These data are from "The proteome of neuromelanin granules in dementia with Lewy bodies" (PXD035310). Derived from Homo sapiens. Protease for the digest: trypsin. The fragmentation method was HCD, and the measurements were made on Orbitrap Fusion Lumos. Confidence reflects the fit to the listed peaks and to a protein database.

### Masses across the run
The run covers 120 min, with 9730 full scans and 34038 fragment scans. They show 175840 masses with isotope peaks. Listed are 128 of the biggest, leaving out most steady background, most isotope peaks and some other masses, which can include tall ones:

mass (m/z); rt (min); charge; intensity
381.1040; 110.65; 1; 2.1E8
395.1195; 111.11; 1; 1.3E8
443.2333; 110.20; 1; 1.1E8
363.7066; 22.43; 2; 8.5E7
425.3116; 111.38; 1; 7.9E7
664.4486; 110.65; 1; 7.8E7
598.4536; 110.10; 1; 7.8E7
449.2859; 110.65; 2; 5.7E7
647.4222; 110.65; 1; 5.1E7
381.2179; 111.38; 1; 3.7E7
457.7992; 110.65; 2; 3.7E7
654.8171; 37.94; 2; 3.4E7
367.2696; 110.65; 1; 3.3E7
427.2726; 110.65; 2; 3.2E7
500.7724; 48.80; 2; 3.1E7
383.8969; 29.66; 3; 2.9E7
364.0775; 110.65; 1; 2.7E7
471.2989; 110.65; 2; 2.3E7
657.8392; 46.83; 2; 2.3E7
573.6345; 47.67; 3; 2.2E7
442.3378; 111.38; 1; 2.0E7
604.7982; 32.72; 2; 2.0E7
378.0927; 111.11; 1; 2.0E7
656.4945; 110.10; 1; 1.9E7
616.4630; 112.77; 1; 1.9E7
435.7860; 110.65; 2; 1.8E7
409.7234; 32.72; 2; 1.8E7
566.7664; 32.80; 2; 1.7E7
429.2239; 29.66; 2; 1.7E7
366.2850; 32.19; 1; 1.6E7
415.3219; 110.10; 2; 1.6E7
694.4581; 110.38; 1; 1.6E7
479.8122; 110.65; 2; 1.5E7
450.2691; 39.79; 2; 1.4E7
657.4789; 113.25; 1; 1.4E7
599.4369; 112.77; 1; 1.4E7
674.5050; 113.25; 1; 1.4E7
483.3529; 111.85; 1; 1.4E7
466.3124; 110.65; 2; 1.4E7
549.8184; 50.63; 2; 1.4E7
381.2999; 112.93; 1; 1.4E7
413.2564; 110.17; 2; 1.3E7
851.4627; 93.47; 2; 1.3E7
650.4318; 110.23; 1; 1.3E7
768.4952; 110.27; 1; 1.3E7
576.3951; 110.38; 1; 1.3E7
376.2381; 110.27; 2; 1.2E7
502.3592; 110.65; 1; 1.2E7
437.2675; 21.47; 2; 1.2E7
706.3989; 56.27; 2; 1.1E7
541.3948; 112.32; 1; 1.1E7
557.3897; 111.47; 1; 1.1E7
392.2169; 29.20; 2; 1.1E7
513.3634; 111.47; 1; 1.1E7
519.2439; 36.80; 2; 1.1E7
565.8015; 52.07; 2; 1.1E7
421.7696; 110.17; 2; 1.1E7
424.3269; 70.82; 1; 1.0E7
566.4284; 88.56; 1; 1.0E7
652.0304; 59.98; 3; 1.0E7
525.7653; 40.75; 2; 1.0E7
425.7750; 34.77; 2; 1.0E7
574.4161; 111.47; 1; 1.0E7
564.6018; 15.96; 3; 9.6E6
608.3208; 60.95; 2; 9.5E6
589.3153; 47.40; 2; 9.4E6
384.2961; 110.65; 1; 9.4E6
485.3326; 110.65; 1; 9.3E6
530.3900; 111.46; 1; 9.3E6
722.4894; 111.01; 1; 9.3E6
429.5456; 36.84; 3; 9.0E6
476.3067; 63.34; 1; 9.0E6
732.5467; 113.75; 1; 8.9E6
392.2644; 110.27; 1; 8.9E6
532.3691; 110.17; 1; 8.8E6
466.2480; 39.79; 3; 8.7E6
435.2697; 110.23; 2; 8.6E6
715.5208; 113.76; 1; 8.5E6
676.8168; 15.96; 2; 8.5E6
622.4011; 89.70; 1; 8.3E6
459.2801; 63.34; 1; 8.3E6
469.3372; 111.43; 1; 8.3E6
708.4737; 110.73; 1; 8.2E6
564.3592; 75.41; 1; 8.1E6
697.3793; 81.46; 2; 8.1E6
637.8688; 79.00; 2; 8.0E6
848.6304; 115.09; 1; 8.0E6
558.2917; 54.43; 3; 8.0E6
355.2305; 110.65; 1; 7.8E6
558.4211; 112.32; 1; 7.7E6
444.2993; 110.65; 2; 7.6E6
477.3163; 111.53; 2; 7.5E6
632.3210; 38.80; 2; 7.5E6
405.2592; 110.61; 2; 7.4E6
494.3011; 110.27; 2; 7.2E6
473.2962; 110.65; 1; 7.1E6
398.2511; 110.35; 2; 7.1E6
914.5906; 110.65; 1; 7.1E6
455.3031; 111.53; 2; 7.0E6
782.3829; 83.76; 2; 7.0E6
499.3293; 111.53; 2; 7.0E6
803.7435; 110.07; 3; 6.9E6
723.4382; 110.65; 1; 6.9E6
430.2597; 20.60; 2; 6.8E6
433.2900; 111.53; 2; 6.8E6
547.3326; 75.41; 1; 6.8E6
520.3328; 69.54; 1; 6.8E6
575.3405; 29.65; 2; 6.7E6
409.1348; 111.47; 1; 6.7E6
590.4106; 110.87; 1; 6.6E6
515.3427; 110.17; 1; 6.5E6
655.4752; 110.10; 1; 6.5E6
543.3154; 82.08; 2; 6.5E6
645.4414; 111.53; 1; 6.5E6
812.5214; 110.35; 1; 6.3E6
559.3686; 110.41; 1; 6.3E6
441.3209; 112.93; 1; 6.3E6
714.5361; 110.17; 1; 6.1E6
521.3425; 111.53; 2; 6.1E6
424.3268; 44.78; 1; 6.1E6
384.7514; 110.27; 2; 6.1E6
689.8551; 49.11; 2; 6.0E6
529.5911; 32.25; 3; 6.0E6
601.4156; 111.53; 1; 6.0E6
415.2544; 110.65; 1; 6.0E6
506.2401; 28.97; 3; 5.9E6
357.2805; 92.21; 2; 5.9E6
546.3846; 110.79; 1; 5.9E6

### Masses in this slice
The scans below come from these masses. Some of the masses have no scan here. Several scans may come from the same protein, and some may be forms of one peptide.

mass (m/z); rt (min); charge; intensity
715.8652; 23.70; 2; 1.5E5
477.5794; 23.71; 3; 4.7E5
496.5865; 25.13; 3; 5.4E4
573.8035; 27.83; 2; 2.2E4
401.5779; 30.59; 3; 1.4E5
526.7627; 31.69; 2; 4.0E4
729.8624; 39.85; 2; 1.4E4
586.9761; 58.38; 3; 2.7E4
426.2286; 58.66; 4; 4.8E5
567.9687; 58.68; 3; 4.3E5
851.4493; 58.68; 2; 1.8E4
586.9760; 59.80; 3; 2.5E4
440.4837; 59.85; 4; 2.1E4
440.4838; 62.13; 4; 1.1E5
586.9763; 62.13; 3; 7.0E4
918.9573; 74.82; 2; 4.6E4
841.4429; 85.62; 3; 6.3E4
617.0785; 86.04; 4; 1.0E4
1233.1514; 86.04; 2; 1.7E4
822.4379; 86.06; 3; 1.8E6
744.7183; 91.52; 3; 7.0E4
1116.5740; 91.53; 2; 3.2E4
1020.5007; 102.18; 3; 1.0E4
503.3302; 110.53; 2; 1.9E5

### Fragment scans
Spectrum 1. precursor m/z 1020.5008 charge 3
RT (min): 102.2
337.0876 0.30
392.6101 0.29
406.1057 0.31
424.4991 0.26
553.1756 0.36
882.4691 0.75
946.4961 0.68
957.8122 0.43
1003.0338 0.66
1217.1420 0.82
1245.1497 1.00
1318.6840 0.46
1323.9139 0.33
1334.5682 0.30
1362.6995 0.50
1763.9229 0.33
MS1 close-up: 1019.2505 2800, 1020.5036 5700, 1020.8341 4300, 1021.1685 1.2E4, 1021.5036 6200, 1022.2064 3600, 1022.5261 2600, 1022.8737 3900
Identified fragments:
1245.1497 y26(2+)
882.4691 y17(2+)
946.4961 y19(2+)
1003.0338 y20(2+)
1318.6840 y27(2+)
553.1756 b4-18
1763.9229 y17
406.1057 b3-18
337.0876 b2
Top candidate: [Acetyl]-M[Oxidation]M[Oxidation]SFGGADALLGAPFAPLHGGGSLHYALAR (possible)

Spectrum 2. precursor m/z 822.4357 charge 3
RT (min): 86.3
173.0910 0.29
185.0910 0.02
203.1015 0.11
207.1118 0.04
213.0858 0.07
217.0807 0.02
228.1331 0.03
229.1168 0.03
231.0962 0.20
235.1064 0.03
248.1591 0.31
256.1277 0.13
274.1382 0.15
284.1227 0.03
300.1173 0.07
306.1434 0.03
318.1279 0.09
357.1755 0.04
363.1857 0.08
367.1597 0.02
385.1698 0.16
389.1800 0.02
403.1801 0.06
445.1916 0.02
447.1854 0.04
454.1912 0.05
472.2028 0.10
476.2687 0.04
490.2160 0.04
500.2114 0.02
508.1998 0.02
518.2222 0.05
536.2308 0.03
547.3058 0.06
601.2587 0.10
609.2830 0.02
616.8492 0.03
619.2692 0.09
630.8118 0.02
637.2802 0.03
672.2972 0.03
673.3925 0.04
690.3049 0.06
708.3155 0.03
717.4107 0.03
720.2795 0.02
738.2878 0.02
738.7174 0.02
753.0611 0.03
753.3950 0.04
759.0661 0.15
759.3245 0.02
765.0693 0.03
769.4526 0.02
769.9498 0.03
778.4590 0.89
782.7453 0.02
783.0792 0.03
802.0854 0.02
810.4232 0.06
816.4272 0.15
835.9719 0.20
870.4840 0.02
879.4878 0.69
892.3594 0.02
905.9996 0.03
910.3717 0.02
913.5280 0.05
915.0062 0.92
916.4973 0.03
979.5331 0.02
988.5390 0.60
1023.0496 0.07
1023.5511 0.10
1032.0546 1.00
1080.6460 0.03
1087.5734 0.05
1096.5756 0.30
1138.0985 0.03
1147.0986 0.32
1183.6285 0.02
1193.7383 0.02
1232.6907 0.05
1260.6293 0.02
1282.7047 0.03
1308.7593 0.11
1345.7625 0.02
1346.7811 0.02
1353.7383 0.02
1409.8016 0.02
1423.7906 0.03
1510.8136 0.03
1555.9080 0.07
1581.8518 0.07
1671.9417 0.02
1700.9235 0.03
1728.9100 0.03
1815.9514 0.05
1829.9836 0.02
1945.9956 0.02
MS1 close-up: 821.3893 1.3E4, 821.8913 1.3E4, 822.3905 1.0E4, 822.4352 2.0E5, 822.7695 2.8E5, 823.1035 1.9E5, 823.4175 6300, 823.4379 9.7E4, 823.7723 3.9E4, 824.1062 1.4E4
Identified fragments:
1032.0546 y19(2+)
915.0062 y17(2+)
778.4590 y14(2+)
879.4878 y16(2+)
988.5390 y18(2+)
1147.0986 y21(2+)
248.1591 y2
1096.5756 y20(2+)
173.0910 b2
835.9719 y15(2+)
231.0962 internal TE
385.1698 b4-18
816.4272 prec-18(3+)
274.1382 b3
256.1277 b3-18
203.1015 internal TE-28
472.2028 b5-18
1023.5511 y19-17(2+)
318.1279 internal TES
619.2692 b6-18
363.1857 y3
300.1173 internal SDP
1023.0496 y19-18(2+)
213.0858 internal DP
1555.9080 y14
403.1801 b4
547.3058 y5
690.3049 b7-18
1087.5734 y20-18(2+)
913.5280 y9
1232.6907 y11
490.2160 b5
673.3925 y12(2+)
207.1118 internal SF-28
476.2687 y4
235.1064 internal SF
708.3155 b7
1138.0985 y21-18(2+)
637.2802 b6
616.8492 y11(2+)
306.1434 internal SFA
769.9498 y14-17(2+)
717.4107 y7
765.0693 y21(3+)
905.9996 y17-18(2+)
229.1168 internal LD
892.3594 b9-18
609.2830 a6
979.5331 y18-18(2+)
910.3717 b9
185.0910 internal DP-28
769.4526 y14-18(2+)
217.0807 internal ES
870.4840 y16-18(2+)
Top candidate: TATESFASDPILYRPVAVALDTK (confident)

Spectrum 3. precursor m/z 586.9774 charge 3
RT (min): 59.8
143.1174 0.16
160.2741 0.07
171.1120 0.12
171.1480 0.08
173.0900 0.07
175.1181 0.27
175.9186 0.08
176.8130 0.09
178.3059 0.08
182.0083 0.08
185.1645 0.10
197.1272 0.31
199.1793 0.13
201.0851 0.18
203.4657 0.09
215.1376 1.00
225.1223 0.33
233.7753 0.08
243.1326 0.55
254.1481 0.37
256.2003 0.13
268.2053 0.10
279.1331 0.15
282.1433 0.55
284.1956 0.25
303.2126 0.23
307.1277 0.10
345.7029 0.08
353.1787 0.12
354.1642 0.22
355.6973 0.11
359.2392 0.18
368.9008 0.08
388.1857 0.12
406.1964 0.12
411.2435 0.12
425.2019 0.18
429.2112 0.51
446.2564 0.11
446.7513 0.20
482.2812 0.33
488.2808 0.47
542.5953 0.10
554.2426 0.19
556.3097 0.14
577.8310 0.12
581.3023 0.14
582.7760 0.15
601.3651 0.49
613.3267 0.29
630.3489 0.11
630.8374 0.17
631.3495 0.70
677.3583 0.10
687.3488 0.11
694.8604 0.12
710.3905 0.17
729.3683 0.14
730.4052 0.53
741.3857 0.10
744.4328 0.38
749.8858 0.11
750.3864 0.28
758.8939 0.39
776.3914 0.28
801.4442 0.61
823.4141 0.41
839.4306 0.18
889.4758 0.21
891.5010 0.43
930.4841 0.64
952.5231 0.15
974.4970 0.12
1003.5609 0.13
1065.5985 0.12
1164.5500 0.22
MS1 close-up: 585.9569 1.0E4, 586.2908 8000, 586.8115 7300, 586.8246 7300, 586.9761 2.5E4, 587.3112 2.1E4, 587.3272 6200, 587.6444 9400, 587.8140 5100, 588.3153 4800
Identified fragments:
215.1376 a2
243.1326 b2
823.4141 y13(2+)
758.8939 y12(2+)
225.1223 b2-18
482.2812 y4
750.3864 y12-17(2+)
175.1181 y1
354.1642 b3-17
1164.5500 b9
839.4306 y7
710.3905 y6
952.5231 y8
582.7760 b9(2+)
581.3023 prec-17(3+)
694.8604 y11(2+)
1065.5985 y9
411.2435 y3
353.1787 b3-18
630.3489 y10(2+)
749.8858 y12-18(2+)
355.6973 y6(2+)
Top candidate: LEQEH[Carbamidomethyl]LLEDIAHVR (likely)

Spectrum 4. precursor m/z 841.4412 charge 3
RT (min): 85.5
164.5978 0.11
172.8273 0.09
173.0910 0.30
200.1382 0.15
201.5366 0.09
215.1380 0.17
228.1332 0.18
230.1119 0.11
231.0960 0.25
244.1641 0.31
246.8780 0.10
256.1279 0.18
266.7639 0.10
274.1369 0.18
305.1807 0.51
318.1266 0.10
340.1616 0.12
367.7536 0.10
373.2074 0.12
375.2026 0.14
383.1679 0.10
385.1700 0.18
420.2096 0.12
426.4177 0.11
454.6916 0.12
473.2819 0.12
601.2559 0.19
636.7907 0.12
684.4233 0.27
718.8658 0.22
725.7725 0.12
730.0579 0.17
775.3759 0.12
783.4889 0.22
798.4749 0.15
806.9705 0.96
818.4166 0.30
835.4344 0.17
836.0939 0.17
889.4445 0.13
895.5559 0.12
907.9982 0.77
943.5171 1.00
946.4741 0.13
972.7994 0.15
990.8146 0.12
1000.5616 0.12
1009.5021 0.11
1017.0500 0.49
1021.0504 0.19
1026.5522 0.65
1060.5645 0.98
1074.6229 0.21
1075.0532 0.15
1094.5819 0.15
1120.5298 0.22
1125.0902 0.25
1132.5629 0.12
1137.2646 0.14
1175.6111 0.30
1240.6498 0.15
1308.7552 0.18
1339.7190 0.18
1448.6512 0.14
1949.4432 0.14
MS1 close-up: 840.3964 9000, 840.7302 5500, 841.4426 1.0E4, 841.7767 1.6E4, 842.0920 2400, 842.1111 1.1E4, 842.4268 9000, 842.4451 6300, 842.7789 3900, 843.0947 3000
Identified fragments:
943.5171 y17(2+)
1060.5645 y19(2+)
806.9705 y14(2+)
907.9982 y16(2+)
305.1807 y2
1017.0500 y18(2+)
173.0910 b2
1175.6111 y21(2+)
231.0960 internal TE
1125.0902 y20(2+)
385.1700 b4-18
274.1369 b3
256.1279 b3-18
835.4344 prec-18(3+)
420.2096 y3
318.1266 internal TES
Top candidate: TATESFASDPILYRPVAVALDTK[Carbamidomethyl] (unlikely)

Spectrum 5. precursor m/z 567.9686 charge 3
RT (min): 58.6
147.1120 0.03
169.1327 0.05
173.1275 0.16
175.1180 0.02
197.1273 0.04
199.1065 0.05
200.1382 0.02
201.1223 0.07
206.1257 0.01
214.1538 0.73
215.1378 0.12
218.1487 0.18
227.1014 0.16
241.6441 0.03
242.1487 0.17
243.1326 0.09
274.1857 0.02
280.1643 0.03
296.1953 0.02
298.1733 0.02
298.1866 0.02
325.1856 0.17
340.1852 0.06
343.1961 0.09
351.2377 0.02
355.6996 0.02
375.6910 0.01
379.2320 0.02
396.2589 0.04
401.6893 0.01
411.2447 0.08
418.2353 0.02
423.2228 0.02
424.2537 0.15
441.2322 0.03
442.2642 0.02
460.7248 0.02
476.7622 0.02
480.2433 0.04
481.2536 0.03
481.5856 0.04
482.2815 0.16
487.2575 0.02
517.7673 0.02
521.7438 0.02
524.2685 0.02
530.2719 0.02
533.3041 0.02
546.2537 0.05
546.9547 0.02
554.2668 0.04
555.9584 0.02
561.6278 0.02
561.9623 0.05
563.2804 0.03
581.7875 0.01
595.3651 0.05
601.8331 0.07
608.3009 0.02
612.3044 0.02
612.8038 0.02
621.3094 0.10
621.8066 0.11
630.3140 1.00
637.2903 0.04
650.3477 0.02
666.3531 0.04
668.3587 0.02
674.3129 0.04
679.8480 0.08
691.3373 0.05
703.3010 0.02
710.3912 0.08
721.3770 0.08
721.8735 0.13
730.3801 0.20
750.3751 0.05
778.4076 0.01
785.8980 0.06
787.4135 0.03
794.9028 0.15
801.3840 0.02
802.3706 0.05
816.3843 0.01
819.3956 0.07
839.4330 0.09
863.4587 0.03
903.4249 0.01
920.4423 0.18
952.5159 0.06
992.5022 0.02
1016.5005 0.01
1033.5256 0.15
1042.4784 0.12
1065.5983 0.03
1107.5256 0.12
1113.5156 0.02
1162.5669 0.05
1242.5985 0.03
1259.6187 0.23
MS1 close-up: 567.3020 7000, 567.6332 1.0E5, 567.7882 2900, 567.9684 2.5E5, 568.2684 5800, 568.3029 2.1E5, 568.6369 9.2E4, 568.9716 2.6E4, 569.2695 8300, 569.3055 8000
Identified fragments:
730.3801 y12(2+)
482.2815 y4
794.9028 y13(2+)
721.8735 y12-17(2+)
215.1378 a2
1107.5256 b9
343.1961 a3
243.1326 b2
839.4330 y7
721.3770 y12-18(2+)
710.3912 y6
411.2447 y3
601.8331 y10(2+)
952.5159 y8
785.8980 y13-18(2+)
561.9623 prec-18(3+)
750.3751 b6
595.3651 y5
554.2668 b9(2+)
666.3531 y11(2+)
637.2903 b5
241.6441 y4(2+)
1065.5983 y9
863.4587 b7
533.3041 y9(2+)
175.1180 y1
423.2228 b7-18(2+)
298.1866 y5(2+)
530.2719 y13(3+)
487.2575 y12(3+)
355.6996 y6(2+)
992.5022 b8
274.1857 y2
476.7622 y8(2+)
206.1257 y3(2+)
375.6910 b6(2+)
Top candidate: LEQEHLLEDIAHVR (confident)

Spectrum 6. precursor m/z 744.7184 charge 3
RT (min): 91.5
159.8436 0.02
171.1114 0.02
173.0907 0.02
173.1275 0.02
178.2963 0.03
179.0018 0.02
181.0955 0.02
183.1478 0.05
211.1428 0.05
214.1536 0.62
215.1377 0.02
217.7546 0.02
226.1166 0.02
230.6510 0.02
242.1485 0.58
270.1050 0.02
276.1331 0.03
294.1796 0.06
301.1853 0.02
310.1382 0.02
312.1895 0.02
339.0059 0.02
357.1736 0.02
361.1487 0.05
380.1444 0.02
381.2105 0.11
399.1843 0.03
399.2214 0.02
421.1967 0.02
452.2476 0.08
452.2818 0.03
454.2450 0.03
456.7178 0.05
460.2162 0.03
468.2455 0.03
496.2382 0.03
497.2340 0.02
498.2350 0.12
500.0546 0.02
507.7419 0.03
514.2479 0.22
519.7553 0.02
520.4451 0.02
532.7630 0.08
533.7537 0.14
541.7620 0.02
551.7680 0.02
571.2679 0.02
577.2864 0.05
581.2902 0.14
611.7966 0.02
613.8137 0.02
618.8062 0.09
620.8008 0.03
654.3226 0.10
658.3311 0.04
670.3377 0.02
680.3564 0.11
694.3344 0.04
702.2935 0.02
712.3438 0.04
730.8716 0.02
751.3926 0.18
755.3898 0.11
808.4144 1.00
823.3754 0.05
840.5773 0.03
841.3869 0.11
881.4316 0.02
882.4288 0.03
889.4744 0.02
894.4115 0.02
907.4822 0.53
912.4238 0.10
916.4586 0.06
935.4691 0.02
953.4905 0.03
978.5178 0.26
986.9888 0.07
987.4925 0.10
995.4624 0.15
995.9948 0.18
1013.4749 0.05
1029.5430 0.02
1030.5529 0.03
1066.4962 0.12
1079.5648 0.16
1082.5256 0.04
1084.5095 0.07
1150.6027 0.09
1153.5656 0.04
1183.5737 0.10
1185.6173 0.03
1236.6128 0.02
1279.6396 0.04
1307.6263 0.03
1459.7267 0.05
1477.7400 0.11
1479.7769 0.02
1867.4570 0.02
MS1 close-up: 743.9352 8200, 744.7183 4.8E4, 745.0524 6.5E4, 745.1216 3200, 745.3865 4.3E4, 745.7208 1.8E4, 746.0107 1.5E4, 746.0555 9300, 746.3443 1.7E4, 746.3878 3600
Identified fragments:
808.4144 y8
214.1536 a2
242.1485 b2
907.4822 y9
978.5178 y10
514.2479 internal PITSD
751.3926 y7
995.9948 y20(2+)
1079.5648 y11
581.2902 y5
680.3564 y6
755.3898 b7
1477.7400 y15
381.2105 y3
987.4925 y20-18(2+) iso1
1150.6027 y12
452.2476 y4
986.9888 y20-18(2+)
294.1796 y2
211.1428 internal PI
183.1478 internal PI-28
1459.7267 y15-18
1153.5656 b11
1279.6396 y13
1082.5256 b10
399.1843 internal PTEA
454.2450 y9(2+)
953.4905 b9
452.2818 b4
889.4744 y9-18
399.2214 internal PITS
1236.6128 b12-18
173.0907 internal AT
312.1895 internal PIT
935.4691 b9-18
171.1114 b1
215.1377 internal IT
357.1736 internal GAVE
571.2679 internal PTEATA
Top candidate: [Carbamidomethyl]-LAPITSDPTEATAVGAVEASFK (probable)

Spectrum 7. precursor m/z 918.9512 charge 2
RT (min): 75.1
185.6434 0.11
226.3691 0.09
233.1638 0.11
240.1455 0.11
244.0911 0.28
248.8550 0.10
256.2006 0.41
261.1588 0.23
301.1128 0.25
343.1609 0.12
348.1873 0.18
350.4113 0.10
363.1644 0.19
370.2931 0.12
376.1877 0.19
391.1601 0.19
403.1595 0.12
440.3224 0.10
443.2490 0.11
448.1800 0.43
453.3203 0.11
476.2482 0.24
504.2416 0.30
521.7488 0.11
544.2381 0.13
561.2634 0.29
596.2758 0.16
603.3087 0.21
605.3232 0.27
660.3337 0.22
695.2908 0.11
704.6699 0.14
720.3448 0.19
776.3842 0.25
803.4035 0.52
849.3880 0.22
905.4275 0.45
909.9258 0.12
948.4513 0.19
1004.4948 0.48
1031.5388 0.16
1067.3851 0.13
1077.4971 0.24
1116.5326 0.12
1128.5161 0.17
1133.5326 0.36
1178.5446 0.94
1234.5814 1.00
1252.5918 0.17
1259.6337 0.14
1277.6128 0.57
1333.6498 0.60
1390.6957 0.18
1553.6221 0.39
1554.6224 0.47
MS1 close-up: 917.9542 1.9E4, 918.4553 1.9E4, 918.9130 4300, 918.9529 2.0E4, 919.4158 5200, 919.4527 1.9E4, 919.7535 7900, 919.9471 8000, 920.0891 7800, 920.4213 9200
Identified fragments: nothing assigned
Top candidate: no confident match

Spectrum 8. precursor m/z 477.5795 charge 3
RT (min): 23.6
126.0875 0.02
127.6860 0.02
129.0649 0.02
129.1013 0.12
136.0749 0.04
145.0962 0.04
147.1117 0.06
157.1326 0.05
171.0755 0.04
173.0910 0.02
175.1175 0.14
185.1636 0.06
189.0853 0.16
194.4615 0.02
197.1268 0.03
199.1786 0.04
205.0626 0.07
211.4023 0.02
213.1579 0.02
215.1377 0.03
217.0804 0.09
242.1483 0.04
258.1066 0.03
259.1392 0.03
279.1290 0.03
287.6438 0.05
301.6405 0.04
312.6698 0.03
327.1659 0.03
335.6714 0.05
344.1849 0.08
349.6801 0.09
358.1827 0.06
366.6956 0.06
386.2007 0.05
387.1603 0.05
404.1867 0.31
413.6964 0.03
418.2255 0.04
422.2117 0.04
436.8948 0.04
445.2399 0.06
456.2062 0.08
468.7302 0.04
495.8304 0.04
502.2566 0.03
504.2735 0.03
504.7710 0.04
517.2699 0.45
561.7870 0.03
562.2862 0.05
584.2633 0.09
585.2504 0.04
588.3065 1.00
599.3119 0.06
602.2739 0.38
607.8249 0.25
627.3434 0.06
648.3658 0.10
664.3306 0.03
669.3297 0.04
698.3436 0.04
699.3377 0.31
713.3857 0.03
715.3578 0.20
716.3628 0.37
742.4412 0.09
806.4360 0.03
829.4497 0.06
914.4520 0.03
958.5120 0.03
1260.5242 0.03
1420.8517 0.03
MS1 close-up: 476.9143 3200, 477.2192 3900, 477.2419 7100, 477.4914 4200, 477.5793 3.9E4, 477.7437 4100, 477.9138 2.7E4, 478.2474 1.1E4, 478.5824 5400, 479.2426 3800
Identified fragments:
588.3065 y5
517.2699 y4
602.2739 b5
716.3628 y6
699.3377 y6-17
404.1867 y3
607.8249 y10(2+)
715.3578 b6
189.0853 a2
175.1175 y1
349.6801 y6-18(2+)
584.2633 b5-18
217.0804 b2
456.2062 b4-18
829.4497 y7
599.3119 y10-17(2+)
358.1827 b6(2+)
387.1603 y3-17
562.2862 b10-18(2+)
386.2007 internal KEQ
242.1483 internal QL
585.2504 b5-17
301.6405 b5(2+)
422.2117 b7(2+)
914.4520 b8
258.1066 internal EQ
259.1392 y4(2+)
413.6964 b7-17(2+)
327.1659 b3-18
173.0910 b3(2+)
Top candidate: SEKEQLQALNDR (confident)

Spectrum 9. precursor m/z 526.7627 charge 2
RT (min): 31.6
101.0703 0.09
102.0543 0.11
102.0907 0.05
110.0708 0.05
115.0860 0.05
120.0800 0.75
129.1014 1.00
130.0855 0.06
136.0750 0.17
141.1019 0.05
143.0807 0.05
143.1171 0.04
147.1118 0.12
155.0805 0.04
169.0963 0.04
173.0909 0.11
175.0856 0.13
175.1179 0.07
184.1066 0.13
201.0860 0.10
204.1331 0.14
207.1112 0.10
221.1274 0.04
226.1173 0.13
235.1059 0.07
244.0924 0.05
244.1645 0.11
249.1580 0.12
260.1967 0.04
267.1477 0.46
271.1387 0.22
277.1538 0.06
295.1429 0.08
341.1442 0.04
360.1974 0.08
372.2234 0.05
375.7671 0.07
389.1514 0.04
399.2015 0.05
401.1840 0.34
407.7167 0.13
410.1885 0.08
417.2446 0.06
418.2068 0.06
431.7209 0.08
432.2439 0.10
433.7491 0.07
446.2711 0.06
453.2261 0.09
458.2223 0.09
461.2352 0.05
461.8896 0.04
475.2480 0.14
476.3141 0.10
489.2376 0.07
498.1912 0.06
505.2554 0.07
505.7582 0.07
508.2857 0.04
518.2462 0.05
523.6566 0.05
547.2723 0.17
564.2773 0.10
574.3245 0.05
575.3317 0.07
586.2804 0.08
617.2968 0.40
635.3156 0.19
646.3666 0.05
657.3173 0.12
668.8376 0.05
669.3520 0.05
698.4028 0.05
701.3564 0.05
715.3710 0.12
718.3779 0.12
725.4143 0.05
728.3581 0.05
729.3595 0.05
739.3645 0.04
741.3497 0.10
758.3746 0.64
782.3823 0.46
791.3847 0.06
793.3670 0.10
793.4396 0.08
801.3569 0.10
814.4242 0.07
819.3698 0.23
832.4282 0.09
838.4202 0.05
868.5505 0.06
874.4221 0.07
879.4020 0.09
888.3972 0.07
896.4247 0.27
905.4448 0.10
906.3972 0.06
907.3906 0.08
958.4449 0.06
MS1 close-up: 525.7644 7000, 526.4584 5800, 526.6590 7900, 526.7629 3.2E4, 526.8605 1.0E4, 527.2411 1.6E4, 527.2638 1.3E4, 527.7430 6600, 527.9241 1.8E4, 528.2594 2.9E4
Identified fragments:
129.1014 a1
120.0800 F immonium
782.3823 y7
401.1840 b3-17
896.4247 y8
271.1387 b2
635.3156 y6
204.1331 y2
147.1118 y1
564.2773 y5
879.4020 y8-17
832.4282 y8-64
489.2376 b4
888.3972 b8-18
417.2446 y4
418.2068 b3
130.0855 y1-17
518.2462 prec-17(2+)
Top candidate: [Carbamidomethyl]-VNFAM[Oxidation]NVGK (probable)

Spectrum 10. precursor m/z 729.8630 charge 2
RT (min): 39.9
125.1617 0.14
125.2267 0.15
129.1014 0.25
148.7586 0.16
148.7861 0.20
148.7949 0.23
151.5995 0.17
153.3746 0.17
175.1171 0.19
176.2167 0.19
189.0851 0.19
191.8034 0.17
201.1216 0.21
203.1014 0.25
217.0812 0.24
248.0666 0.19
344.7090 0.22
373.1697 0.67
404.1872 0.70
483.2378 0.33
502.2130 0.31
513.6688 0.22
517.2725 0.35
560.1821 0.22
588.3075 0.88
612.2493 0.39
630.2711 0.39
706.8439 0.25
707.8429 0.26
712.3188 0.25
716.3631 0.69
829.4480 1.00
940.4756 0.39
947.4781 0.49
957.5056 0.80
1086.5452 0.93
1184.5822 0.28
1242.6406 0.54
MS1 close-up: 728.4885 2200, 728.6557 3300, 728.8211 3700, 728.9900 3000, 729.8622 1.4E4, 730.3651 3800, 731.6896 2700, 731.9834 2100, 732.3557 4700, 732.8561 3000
Compared with scan 8, the neutral mass is about 27.99 Da heavier. The peaks in common include that scan's b2, y1, y3, y4, y5, y6 and y7. Shifted by that mass: scan 8's b5 to 630.2711.
Identified fragments:
829.4480 y7
1086.5452 y9
588.3075 y5
957.5056 y8
404.1872 y3
716.3631 y6
373.1697 b3
1242.6406 y10
630.2711 b5
940.4756 y8-17
517.2725 y4
502.2130 b4
217.0812 b2
175.1171 y1
189.0851 a2
Top candidate: SEK[Formyl]EQLQALNDR (probable)

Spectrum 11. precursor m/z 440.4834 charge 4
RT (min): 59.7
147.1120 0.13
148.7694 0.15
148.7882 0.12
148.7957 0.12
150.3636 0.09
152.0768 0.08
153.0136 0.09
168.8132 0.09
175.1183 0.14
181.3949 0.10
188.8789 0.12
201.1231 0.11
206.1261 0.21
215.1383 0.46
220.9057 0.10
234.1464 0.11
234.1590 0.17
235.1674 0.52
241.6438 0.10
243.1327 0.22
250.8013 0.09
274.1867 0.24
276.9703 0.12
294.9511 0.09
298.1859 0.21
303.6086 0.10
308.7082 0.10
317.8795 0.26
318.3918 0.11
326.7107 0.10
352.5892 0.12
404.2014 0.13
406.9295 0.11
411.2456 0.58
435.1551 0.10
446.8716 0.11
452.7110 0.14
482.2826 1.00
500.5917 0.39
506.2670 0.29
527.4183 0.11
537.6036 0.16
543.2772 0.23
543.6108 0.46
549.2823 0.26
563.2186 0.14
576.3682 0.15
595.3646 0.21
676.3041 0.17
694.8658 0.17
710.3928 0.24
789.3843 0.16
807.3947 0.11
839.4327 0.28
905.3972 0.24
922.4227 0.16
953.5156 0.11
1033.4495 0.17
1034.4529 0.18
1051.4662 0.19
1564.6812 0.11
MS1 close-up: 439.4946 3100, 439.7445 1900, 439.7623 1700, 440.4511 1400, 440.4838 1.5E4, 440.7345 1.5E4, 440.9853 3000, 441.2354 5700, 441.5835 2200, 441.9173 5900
Relative to scan 5, the neutral mass is about 57.02 Da heavier. The peaks in common include scan 5's y3, y3(2+), y4, y4(2+), y5, y5(2+), y6 and y7. Moved by the same mass, divided by the ion's charge: scan 5's b6 to 807.3947, b6(2+) to 404.2014, y11(2+) to 694.8658, y12(3+) to 506.2670, y13(3+) to 549.2823.
Identified fragments:
482.2826 y4
411.2456 y3
215.1383 a2
506.2670 y12(3+)
839.4327 y7
549.2823 y13(3+)
274.1867 y2
710.3928 y6
243.1327 b2
206.1261 y3(2+)
298.1859 y5(2+)
595.3646 y5
676.3041 b5-18
694.8658 y11(2+)
789.3843 b6-18
175.1183 y1
404.2014 b6(2+)
807.3947 b6
241.6438 y4(2+)
Top candidate: LEQEH[Carbamidomethyl]LLEDIAHVR (possible); LEQE[Carbamidomethyl]HLLEDIAHVR (unlikely)

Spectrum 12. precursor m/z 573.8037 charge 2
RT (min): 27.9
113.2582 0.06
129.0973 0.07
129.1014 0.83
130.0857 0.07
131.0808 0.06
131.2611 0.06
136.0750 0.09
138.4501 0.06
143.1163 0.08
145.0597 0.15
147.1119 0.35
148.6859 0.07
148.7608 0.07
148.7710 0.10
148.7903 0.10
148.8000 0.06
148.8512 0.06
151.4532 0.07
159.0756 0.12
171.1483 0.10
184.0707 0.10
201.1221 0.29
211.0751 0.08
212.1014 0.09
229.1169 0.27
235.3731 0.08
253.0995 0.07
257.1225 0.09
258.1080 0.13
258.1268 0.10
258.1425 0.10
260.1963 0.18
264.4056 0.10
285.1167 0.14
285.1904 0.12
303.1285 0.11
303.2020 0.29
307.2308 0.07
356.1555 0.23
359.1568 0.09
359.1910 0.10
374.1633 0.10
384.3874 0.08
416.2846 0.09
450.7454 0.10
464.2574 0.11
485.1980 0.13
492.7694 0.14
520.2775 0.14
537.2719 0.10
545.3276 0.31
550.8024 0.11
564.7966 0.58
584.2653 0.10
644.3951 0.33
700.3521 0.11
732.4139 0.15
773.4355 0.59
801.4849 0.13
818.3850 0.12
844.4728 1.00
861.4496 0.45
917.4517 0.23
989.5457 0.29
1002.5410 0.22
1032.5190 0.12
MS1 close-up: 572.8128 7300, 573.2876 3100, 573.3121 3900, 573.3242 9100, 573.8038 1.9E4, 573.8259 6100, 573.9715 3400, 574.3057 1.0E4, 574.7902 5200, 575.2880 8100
Identified fragments:
844.4728 y7
129.1014 y1-18
773.4355 y6
564.7966 prec-18(2+)
147.1119 y1
644.3951 y5
545.3276 y4
201.1221 internal EV-28
303.2020 y2
229.1169 internal EV
356.1555 b5-18
1002.5410 y9
145.0597 b2
492.7694 y9-18(2+)
285.1167 b4-18
485.1980 b6-18
159.0756 internal GT
285.1904 y2-18
303.1285 b4
464.2574 y8-18(2+)
374.1633 b5
584.2653 b7-18
184.0707 b3-18
359.1568 internal GTAE
416.2846 y3
130.0857 y1-17
131.0808 internal GT-28
Top candidate: GSGTAEVELK[Formyl]K (probable)

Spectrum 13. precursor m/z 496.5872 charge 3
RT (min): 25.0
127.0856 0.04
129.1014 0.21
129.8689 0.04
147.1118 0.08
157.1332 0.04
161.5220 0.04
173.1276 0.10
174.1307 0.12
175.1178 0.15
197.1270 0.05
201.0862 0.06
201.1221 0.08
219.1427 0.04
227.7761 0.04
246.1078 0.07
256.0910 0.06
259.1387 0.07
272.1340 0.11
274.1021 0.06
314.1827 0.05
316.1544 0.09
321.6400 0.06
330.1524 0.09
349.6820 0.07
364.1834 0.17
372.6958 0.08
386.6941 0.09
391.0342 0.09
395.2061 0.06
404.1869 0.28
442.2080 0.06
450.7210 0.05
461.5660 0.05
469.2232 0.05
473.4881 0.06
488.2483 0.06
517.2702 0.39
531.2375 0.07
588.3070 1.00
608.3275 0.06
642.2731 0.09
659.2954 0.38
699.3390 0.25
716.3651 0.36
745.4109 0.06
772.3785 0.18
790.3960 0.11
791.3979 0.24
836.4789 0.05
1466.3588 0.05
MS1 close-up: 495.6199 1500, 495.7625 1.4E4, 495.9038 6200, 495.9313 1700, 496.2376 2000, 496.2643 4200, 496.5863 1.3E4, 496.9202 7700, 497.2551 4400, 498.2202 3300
Compared with scan 8, the neutral mass is about 57.02 Da heavier. Shared peaks include that scan's y1, y3, y4, y4(2+), y5 and y6. Moved by the same mass, divided by the ion's charge: that scan's b2 to 274.1021, b5 to 659.2954, b5(2+) to 330.1524, b6 to 772.3785, b6(2+) to 386.6941.
Identified fragments:
588.3070 y5
517.2702 y4
659.2954 b5
716.3651 y6
404.1869 y3
699.3390 y6-17
772.3785 b6
175.1178 y1
272.1340 y2-18
642.2731 b5-17
386.6941 b6(2+)
330.1524 b5(2+)
531.2375 b4
349.6820 y6-18(2+)
246.1078 a2
259.1387 y4(2+)
256.0910 b2-18
442.2080 b7-17(2+)
321.6400 b5-17(2+)
274.1021 b2
450.7210 b7(2+)
Top candidate: [Carbamidomethyl]-SEKEQLQALNDR (likely); SE[Carbamidomethyl]KEQLQALNDR (unlikely)

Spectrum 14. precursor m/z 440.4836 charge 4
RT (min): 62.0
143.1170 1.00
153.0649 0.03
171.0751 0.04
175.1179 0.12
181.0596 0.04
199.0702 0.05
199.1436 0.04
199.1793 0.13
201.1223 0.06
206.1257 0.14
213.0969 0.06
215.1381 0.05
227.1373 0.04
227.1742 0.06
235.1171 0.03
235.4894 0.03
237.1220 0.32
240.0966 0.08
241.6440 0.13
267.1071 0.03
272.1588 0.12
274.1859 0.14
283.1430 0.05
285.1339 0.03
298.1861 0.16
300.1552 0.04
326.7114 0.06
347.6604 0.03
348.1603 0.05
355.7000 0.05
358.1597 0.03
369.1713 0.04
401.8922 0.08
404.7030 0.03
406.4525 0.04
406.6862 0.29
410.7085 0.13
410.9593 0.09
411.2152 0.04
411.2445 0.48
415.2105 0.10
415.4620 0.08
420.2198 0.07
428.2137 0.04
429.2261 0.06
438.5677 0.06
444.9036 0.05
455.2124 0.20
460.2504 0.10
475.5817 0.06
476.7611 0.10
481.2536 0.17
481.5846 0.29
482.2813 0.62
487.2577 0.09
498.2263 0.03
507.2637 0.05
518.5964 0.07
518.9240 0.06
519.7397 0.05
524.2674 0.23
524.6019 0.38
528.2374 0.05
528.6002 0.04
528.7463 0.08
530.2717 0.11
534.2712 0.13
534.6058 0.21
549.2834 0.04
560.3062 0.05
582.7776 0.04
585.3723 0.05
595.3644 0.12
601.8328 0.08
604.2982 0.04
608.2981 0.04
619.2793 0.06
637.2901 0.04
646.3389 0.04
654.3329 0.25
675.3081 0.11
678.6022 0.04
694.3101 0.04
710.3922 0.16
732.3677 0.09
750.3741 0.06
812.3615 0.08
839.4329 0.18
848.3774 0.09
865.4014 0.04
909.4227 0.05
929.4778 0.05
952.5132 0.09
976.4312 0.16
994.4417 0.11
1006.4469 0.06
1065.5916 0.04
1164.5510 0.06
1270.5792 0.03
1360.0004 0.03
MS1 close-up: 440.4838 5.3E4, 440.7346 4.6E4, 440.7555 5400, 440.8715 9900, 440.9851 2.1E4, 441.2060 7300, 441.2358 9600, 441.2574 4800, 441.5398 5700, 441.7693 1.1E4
Relative to scan 5, this peptide measures about 57.02 Da heavier. Shared peaks include that scan's y6(2+), y7, y8, y8(2+), y9, y10(2+), y12(3+) and y13(3+). Moved by the same mass, divided by the ion's charge: that scan's b2 to 300.1552, b5 to 694.3101, b9 to 1164.5510, b9(2+) to 582.7776.
Identified fragments:
143.1170 a1
482.2813 y4
411.2445 y3
839.4329 y7
710.3922 y6
298.1861 y5(2+)
206.1257 y3(2+)
274.1859 y2
199.1793 internal LL-28
241.6440 y4(2+)
175.1179 y1
272.1588 a2
595.3644 y5
530.2717 y13(3+)
476.7611 y8(2+)
952.5132 y8
487.2577 y12(3+)
601.8328 y10(2+)
420.2198 y7(2+)
227.1742 internal LL
1164.5510 b9
355.7000 y6(2+)
1065.5916 y9
694.3101 b5
300.1552 b2
582.7776 b9(2+)
411.2152 y7-18(2+)
428.2137 b3
347.6604 b5(2+)
267.1071 internal EH
358.1597 internal LED
Top candidate: [Carbamidomethyl]-LEQEHLLEDIAHVR (likely); LE[Carbamidomethyl]QEHLLEDIAHVR (unlikely)

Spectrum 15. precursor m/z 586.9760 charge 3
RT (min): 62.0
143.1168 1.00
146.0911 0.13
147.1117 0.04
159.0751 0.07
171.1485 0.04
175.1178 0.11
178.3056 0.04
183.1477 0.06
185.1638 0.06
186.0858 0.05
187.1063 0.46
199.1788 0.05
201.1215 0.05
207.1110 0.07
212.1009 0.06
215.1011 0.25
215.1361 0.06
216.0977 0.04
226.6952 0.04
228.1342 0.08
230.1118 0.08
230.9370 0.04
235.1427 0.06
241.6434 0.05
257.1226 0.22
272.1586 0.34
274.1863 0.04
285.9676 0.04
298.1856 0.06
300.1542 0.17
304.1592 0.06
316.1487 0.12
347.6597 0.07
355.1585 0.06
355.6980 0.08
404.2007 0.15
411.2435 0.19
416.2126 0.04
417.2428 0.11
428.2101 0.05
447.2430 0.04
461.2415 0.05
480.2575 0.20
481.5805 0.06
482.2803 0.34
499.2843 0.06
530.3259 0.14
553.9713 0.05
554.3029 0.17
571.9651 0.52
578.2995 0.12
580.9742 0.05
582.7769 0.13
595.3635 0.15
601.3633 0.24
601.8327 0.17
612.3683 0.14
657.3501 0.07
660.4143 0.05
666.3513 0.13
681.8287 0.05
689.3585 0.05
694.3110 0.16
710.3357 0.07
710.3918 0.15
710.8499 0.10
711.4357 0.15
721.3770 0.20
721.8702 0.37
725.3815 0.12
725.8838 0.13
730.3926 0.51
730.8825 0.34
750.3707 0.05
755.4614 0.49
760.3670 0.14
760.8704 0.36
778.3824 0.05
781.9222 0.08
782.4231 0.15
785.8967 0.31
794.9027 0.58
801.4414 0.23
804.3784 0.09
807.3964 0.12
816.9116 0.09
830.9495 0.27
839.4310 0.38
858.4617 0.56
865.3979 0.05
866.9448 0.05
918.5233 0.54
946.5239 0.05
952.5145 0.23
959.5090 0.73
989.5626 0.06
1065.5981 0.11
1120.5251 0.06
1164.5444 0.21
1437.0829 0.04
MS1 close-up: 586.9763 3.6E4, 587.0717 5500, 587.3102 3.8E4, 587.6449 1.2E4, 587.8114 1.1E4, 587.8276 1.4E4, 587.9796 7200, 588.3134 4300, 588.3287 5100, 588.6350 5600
Compared with scan 5, the neutral mass is about 57.02 Da heavier. Recurring here: scan 5's y6, y6(2+), y7, y8, y9, y10(2+), y11(2+) and y13(2+). Shifted by that mass, divided by the ion's charge: scan 5's b2 to 300.1542, b5 to 694.3110, b6 to 807.3964, b6(2+) to 404.2007, b9 to 1164.5444.
Identified fragments:
143.1168 a1
794.9027 y13(2+)
839.4310 y7
721.8702 y12-17(2+)
482.2803 y4
272.1586 a2
785.8967 y13-18(2+)
952.5145 y8
1164.5444 b9
721.3770 y12-18(2+)
411.2435 y3
601.8327 y10(2+)
300.1542 b2
694.3110 b5
595.3635 y5
710.3918 y6
404.2007 b6(2+)
666.3513 y11(2+)
582.7769 b9(2+)
807.3964 b6
1065.5981 y9
175.1178 y1
355.6980 y6(2+)
347.6597 b5(2+)
657.3501 y11-18(2+)
298.1856 y5(2+)
580.9742 prec-18(3+)
241.6434 y4(2+)
428.2101 b3
274.1863 y2
Top candidate: [Carbamidomethyl]-LEQEHLLEDIAHVR (likely)

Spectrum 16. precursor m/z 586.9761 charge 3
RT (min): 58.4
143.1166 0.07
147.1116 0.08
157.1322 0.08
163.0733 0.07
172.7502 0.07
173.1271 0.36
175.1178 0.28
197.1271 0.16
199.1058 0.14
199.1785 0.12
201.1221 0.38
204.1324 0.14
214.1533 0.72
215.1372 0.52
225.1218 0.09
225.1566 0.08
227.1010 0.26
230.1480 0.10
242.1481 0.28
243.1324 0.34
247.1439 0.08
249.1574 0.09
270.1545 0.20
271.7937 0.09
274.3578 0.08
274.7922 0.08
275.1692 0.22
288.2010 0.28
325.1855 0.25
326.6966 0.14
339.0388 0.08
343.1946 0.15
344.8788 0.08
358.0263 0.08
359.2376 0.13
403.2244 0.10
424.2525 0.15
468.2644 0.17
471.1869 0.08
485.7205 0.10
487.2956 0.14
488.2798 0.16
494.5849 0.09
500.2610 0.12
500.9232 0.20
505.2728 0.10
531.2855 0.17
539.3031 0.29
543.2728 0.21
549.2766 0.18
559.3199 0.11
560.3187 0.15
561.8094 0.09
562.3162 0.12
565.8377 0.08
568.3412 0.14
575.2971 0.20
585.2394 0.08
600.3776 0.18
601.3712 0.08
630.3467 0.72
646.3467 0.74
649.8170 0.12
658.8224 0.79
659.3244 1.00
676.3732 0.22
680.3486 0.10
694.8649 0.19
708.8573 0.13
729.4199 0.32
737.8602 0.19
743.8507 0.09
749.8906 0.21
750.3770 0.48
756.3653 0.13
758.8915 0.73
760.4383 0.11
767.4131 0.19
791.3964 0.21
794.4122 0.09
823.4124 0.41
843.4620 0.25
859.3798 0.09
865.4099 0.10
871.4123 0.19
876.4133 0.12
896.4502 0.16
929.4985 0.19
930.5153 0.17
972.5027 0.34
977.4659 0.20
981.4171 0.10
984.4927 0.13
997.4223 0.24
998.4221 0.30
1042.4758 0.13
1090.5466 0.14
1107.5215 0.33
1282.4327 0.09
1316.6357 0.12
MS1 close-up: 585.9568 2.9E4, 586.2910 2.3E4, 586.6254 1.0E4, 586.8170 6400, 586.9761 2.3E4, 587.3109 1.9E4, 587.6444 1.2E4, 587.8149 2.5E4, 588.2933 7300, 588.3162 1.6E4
Relative to scan 5, the neutral mass is about 57.02 Da heavier. Shared peaks include that scan's b2, b6, b9 and y1. Shifted by that mass, divided by the ion's charge: that scan's y3 to 468.2644, y4 to 539.3031, y4(2+) to 270.1545, y5(2+) to 326.6966, y6 to 767.4131.
Identified fragments:
758.8915 y12(2+)
630.3467 y10(2+)
215.1372 a2
750.3770 b6
823.4124 y13(2+)
243.1324 b2
1107.5215 b9
539.3031 y4
175.1178 y1
749.8906 y12-18(2+)
270.1545 y4(2+)
767.4131 y6
694.8649 y11(2+)
549.2766 y13(3+)
468.2644 y3
896.4502 y7
343.1946 a3
326.6966 y5(2+)
562.3162 y9(2+) iso1
505.2728 y8(2+)
225.1218 b2-18
561.8094 y9(2+)
Top candidate: LEQEHLLEDIAH[Carbamidomethyl]VR (likely)

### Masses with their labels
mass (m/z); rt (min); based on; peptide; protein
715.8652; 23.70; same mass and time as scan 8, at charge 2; SEKEQLQALNDR; NEFH
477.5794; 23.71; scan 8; SEKEQLQALNDR; NEFH
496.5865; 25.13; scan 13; [Carbamidomethyl]-SEKEQLQALNDR (uncertain); NEFH, if the peptide is right
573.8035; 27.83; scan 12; GSGTAEVELK[Formyl]K; PKM
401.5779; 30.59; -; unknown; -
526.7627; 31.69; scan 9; [Carbamidomethyl]-VNFAM[Oxidation]NVGK; PKM
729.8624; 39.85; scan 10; SEK[Formyl]EQLQALNDR; NEFH
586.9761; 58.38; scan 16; LEQEHLLEDIAH[Carbamidomethyl]VR (uncertain); NEFH, if the peptide is right
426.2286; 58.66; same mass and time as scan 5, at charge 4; LEQEHLLEDIAHVR; NEFH
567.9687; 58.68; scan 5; LEQEHLLEDIAHVR; NEFH
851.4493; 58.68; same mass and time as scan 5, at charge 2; LEQEHLLEDIAHVR; NEFH
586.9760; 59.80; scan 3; LEQEH[Carbamidomethyl]LLEDIAHVR (uncertain); NEFH, if the peptide is right
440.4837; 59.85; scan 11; LEQEH[Carbamidomethyl]LLEDIAHVR (uncertain); NEFH, if the peptide is right
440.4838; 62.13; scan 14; [Carbamidomethyl]-LEQEHLLEDIAHVR (uncertain); NEFH, if the peptide is right
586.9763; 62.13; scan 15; [Carbamidomethyl]-LEQEHLLEDIAHVR (uncertain); NEFH, if the peptide is right
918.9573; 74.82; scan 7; unknown; -
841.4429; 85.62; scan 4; TATESFASDPILYRPVAVALDTK[Carbamidomethyl] (only a guess); PKM, if the peptide is right
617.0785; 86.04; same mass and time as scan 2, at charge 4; TATESFASDPILYRPVAVALDTK; PKM
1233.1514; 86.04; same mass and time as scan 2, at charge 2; TATESFASDPILYRPVAVALDTK; PKM
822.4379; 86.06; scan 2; TATESFASDPILYRPVAVALDTK; PKM
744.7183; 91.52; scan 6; [Carbamidomethyl]-LAPITSDPTEATAVGAVEASFK; PKM
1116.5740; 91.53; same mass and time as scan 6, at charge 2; [Carbamidomethyl]-LAPITSDPTEATAVGAVEASFK; PKM
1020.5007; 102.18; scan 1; [Acetyl]-M[Oxidation]M[Oxidation]SFGGADALLGAPFAPLHGGGSLHYALAR (uncertain); NEFH, if the peptide is right
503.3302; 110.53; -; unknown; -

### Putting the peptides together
- Scans 2, 6, 9 and 12: 4 peptides of Pyruvate kinase PKM (PKM, P14618). These scans cover residues 93-115, 126-136, 401-422 and 490-498 of its 531 residues. Scan 4 may belong here too.
- Scans 5, 8 and 10: 2 peptides of Neurofilament heavy polypeptide (NEFH, P12036). These scans cover residues 96-107 and 169-182 of its 1020 residues. Scans 1, 3, 11, 13, 14, 15 and 16 may belong here too.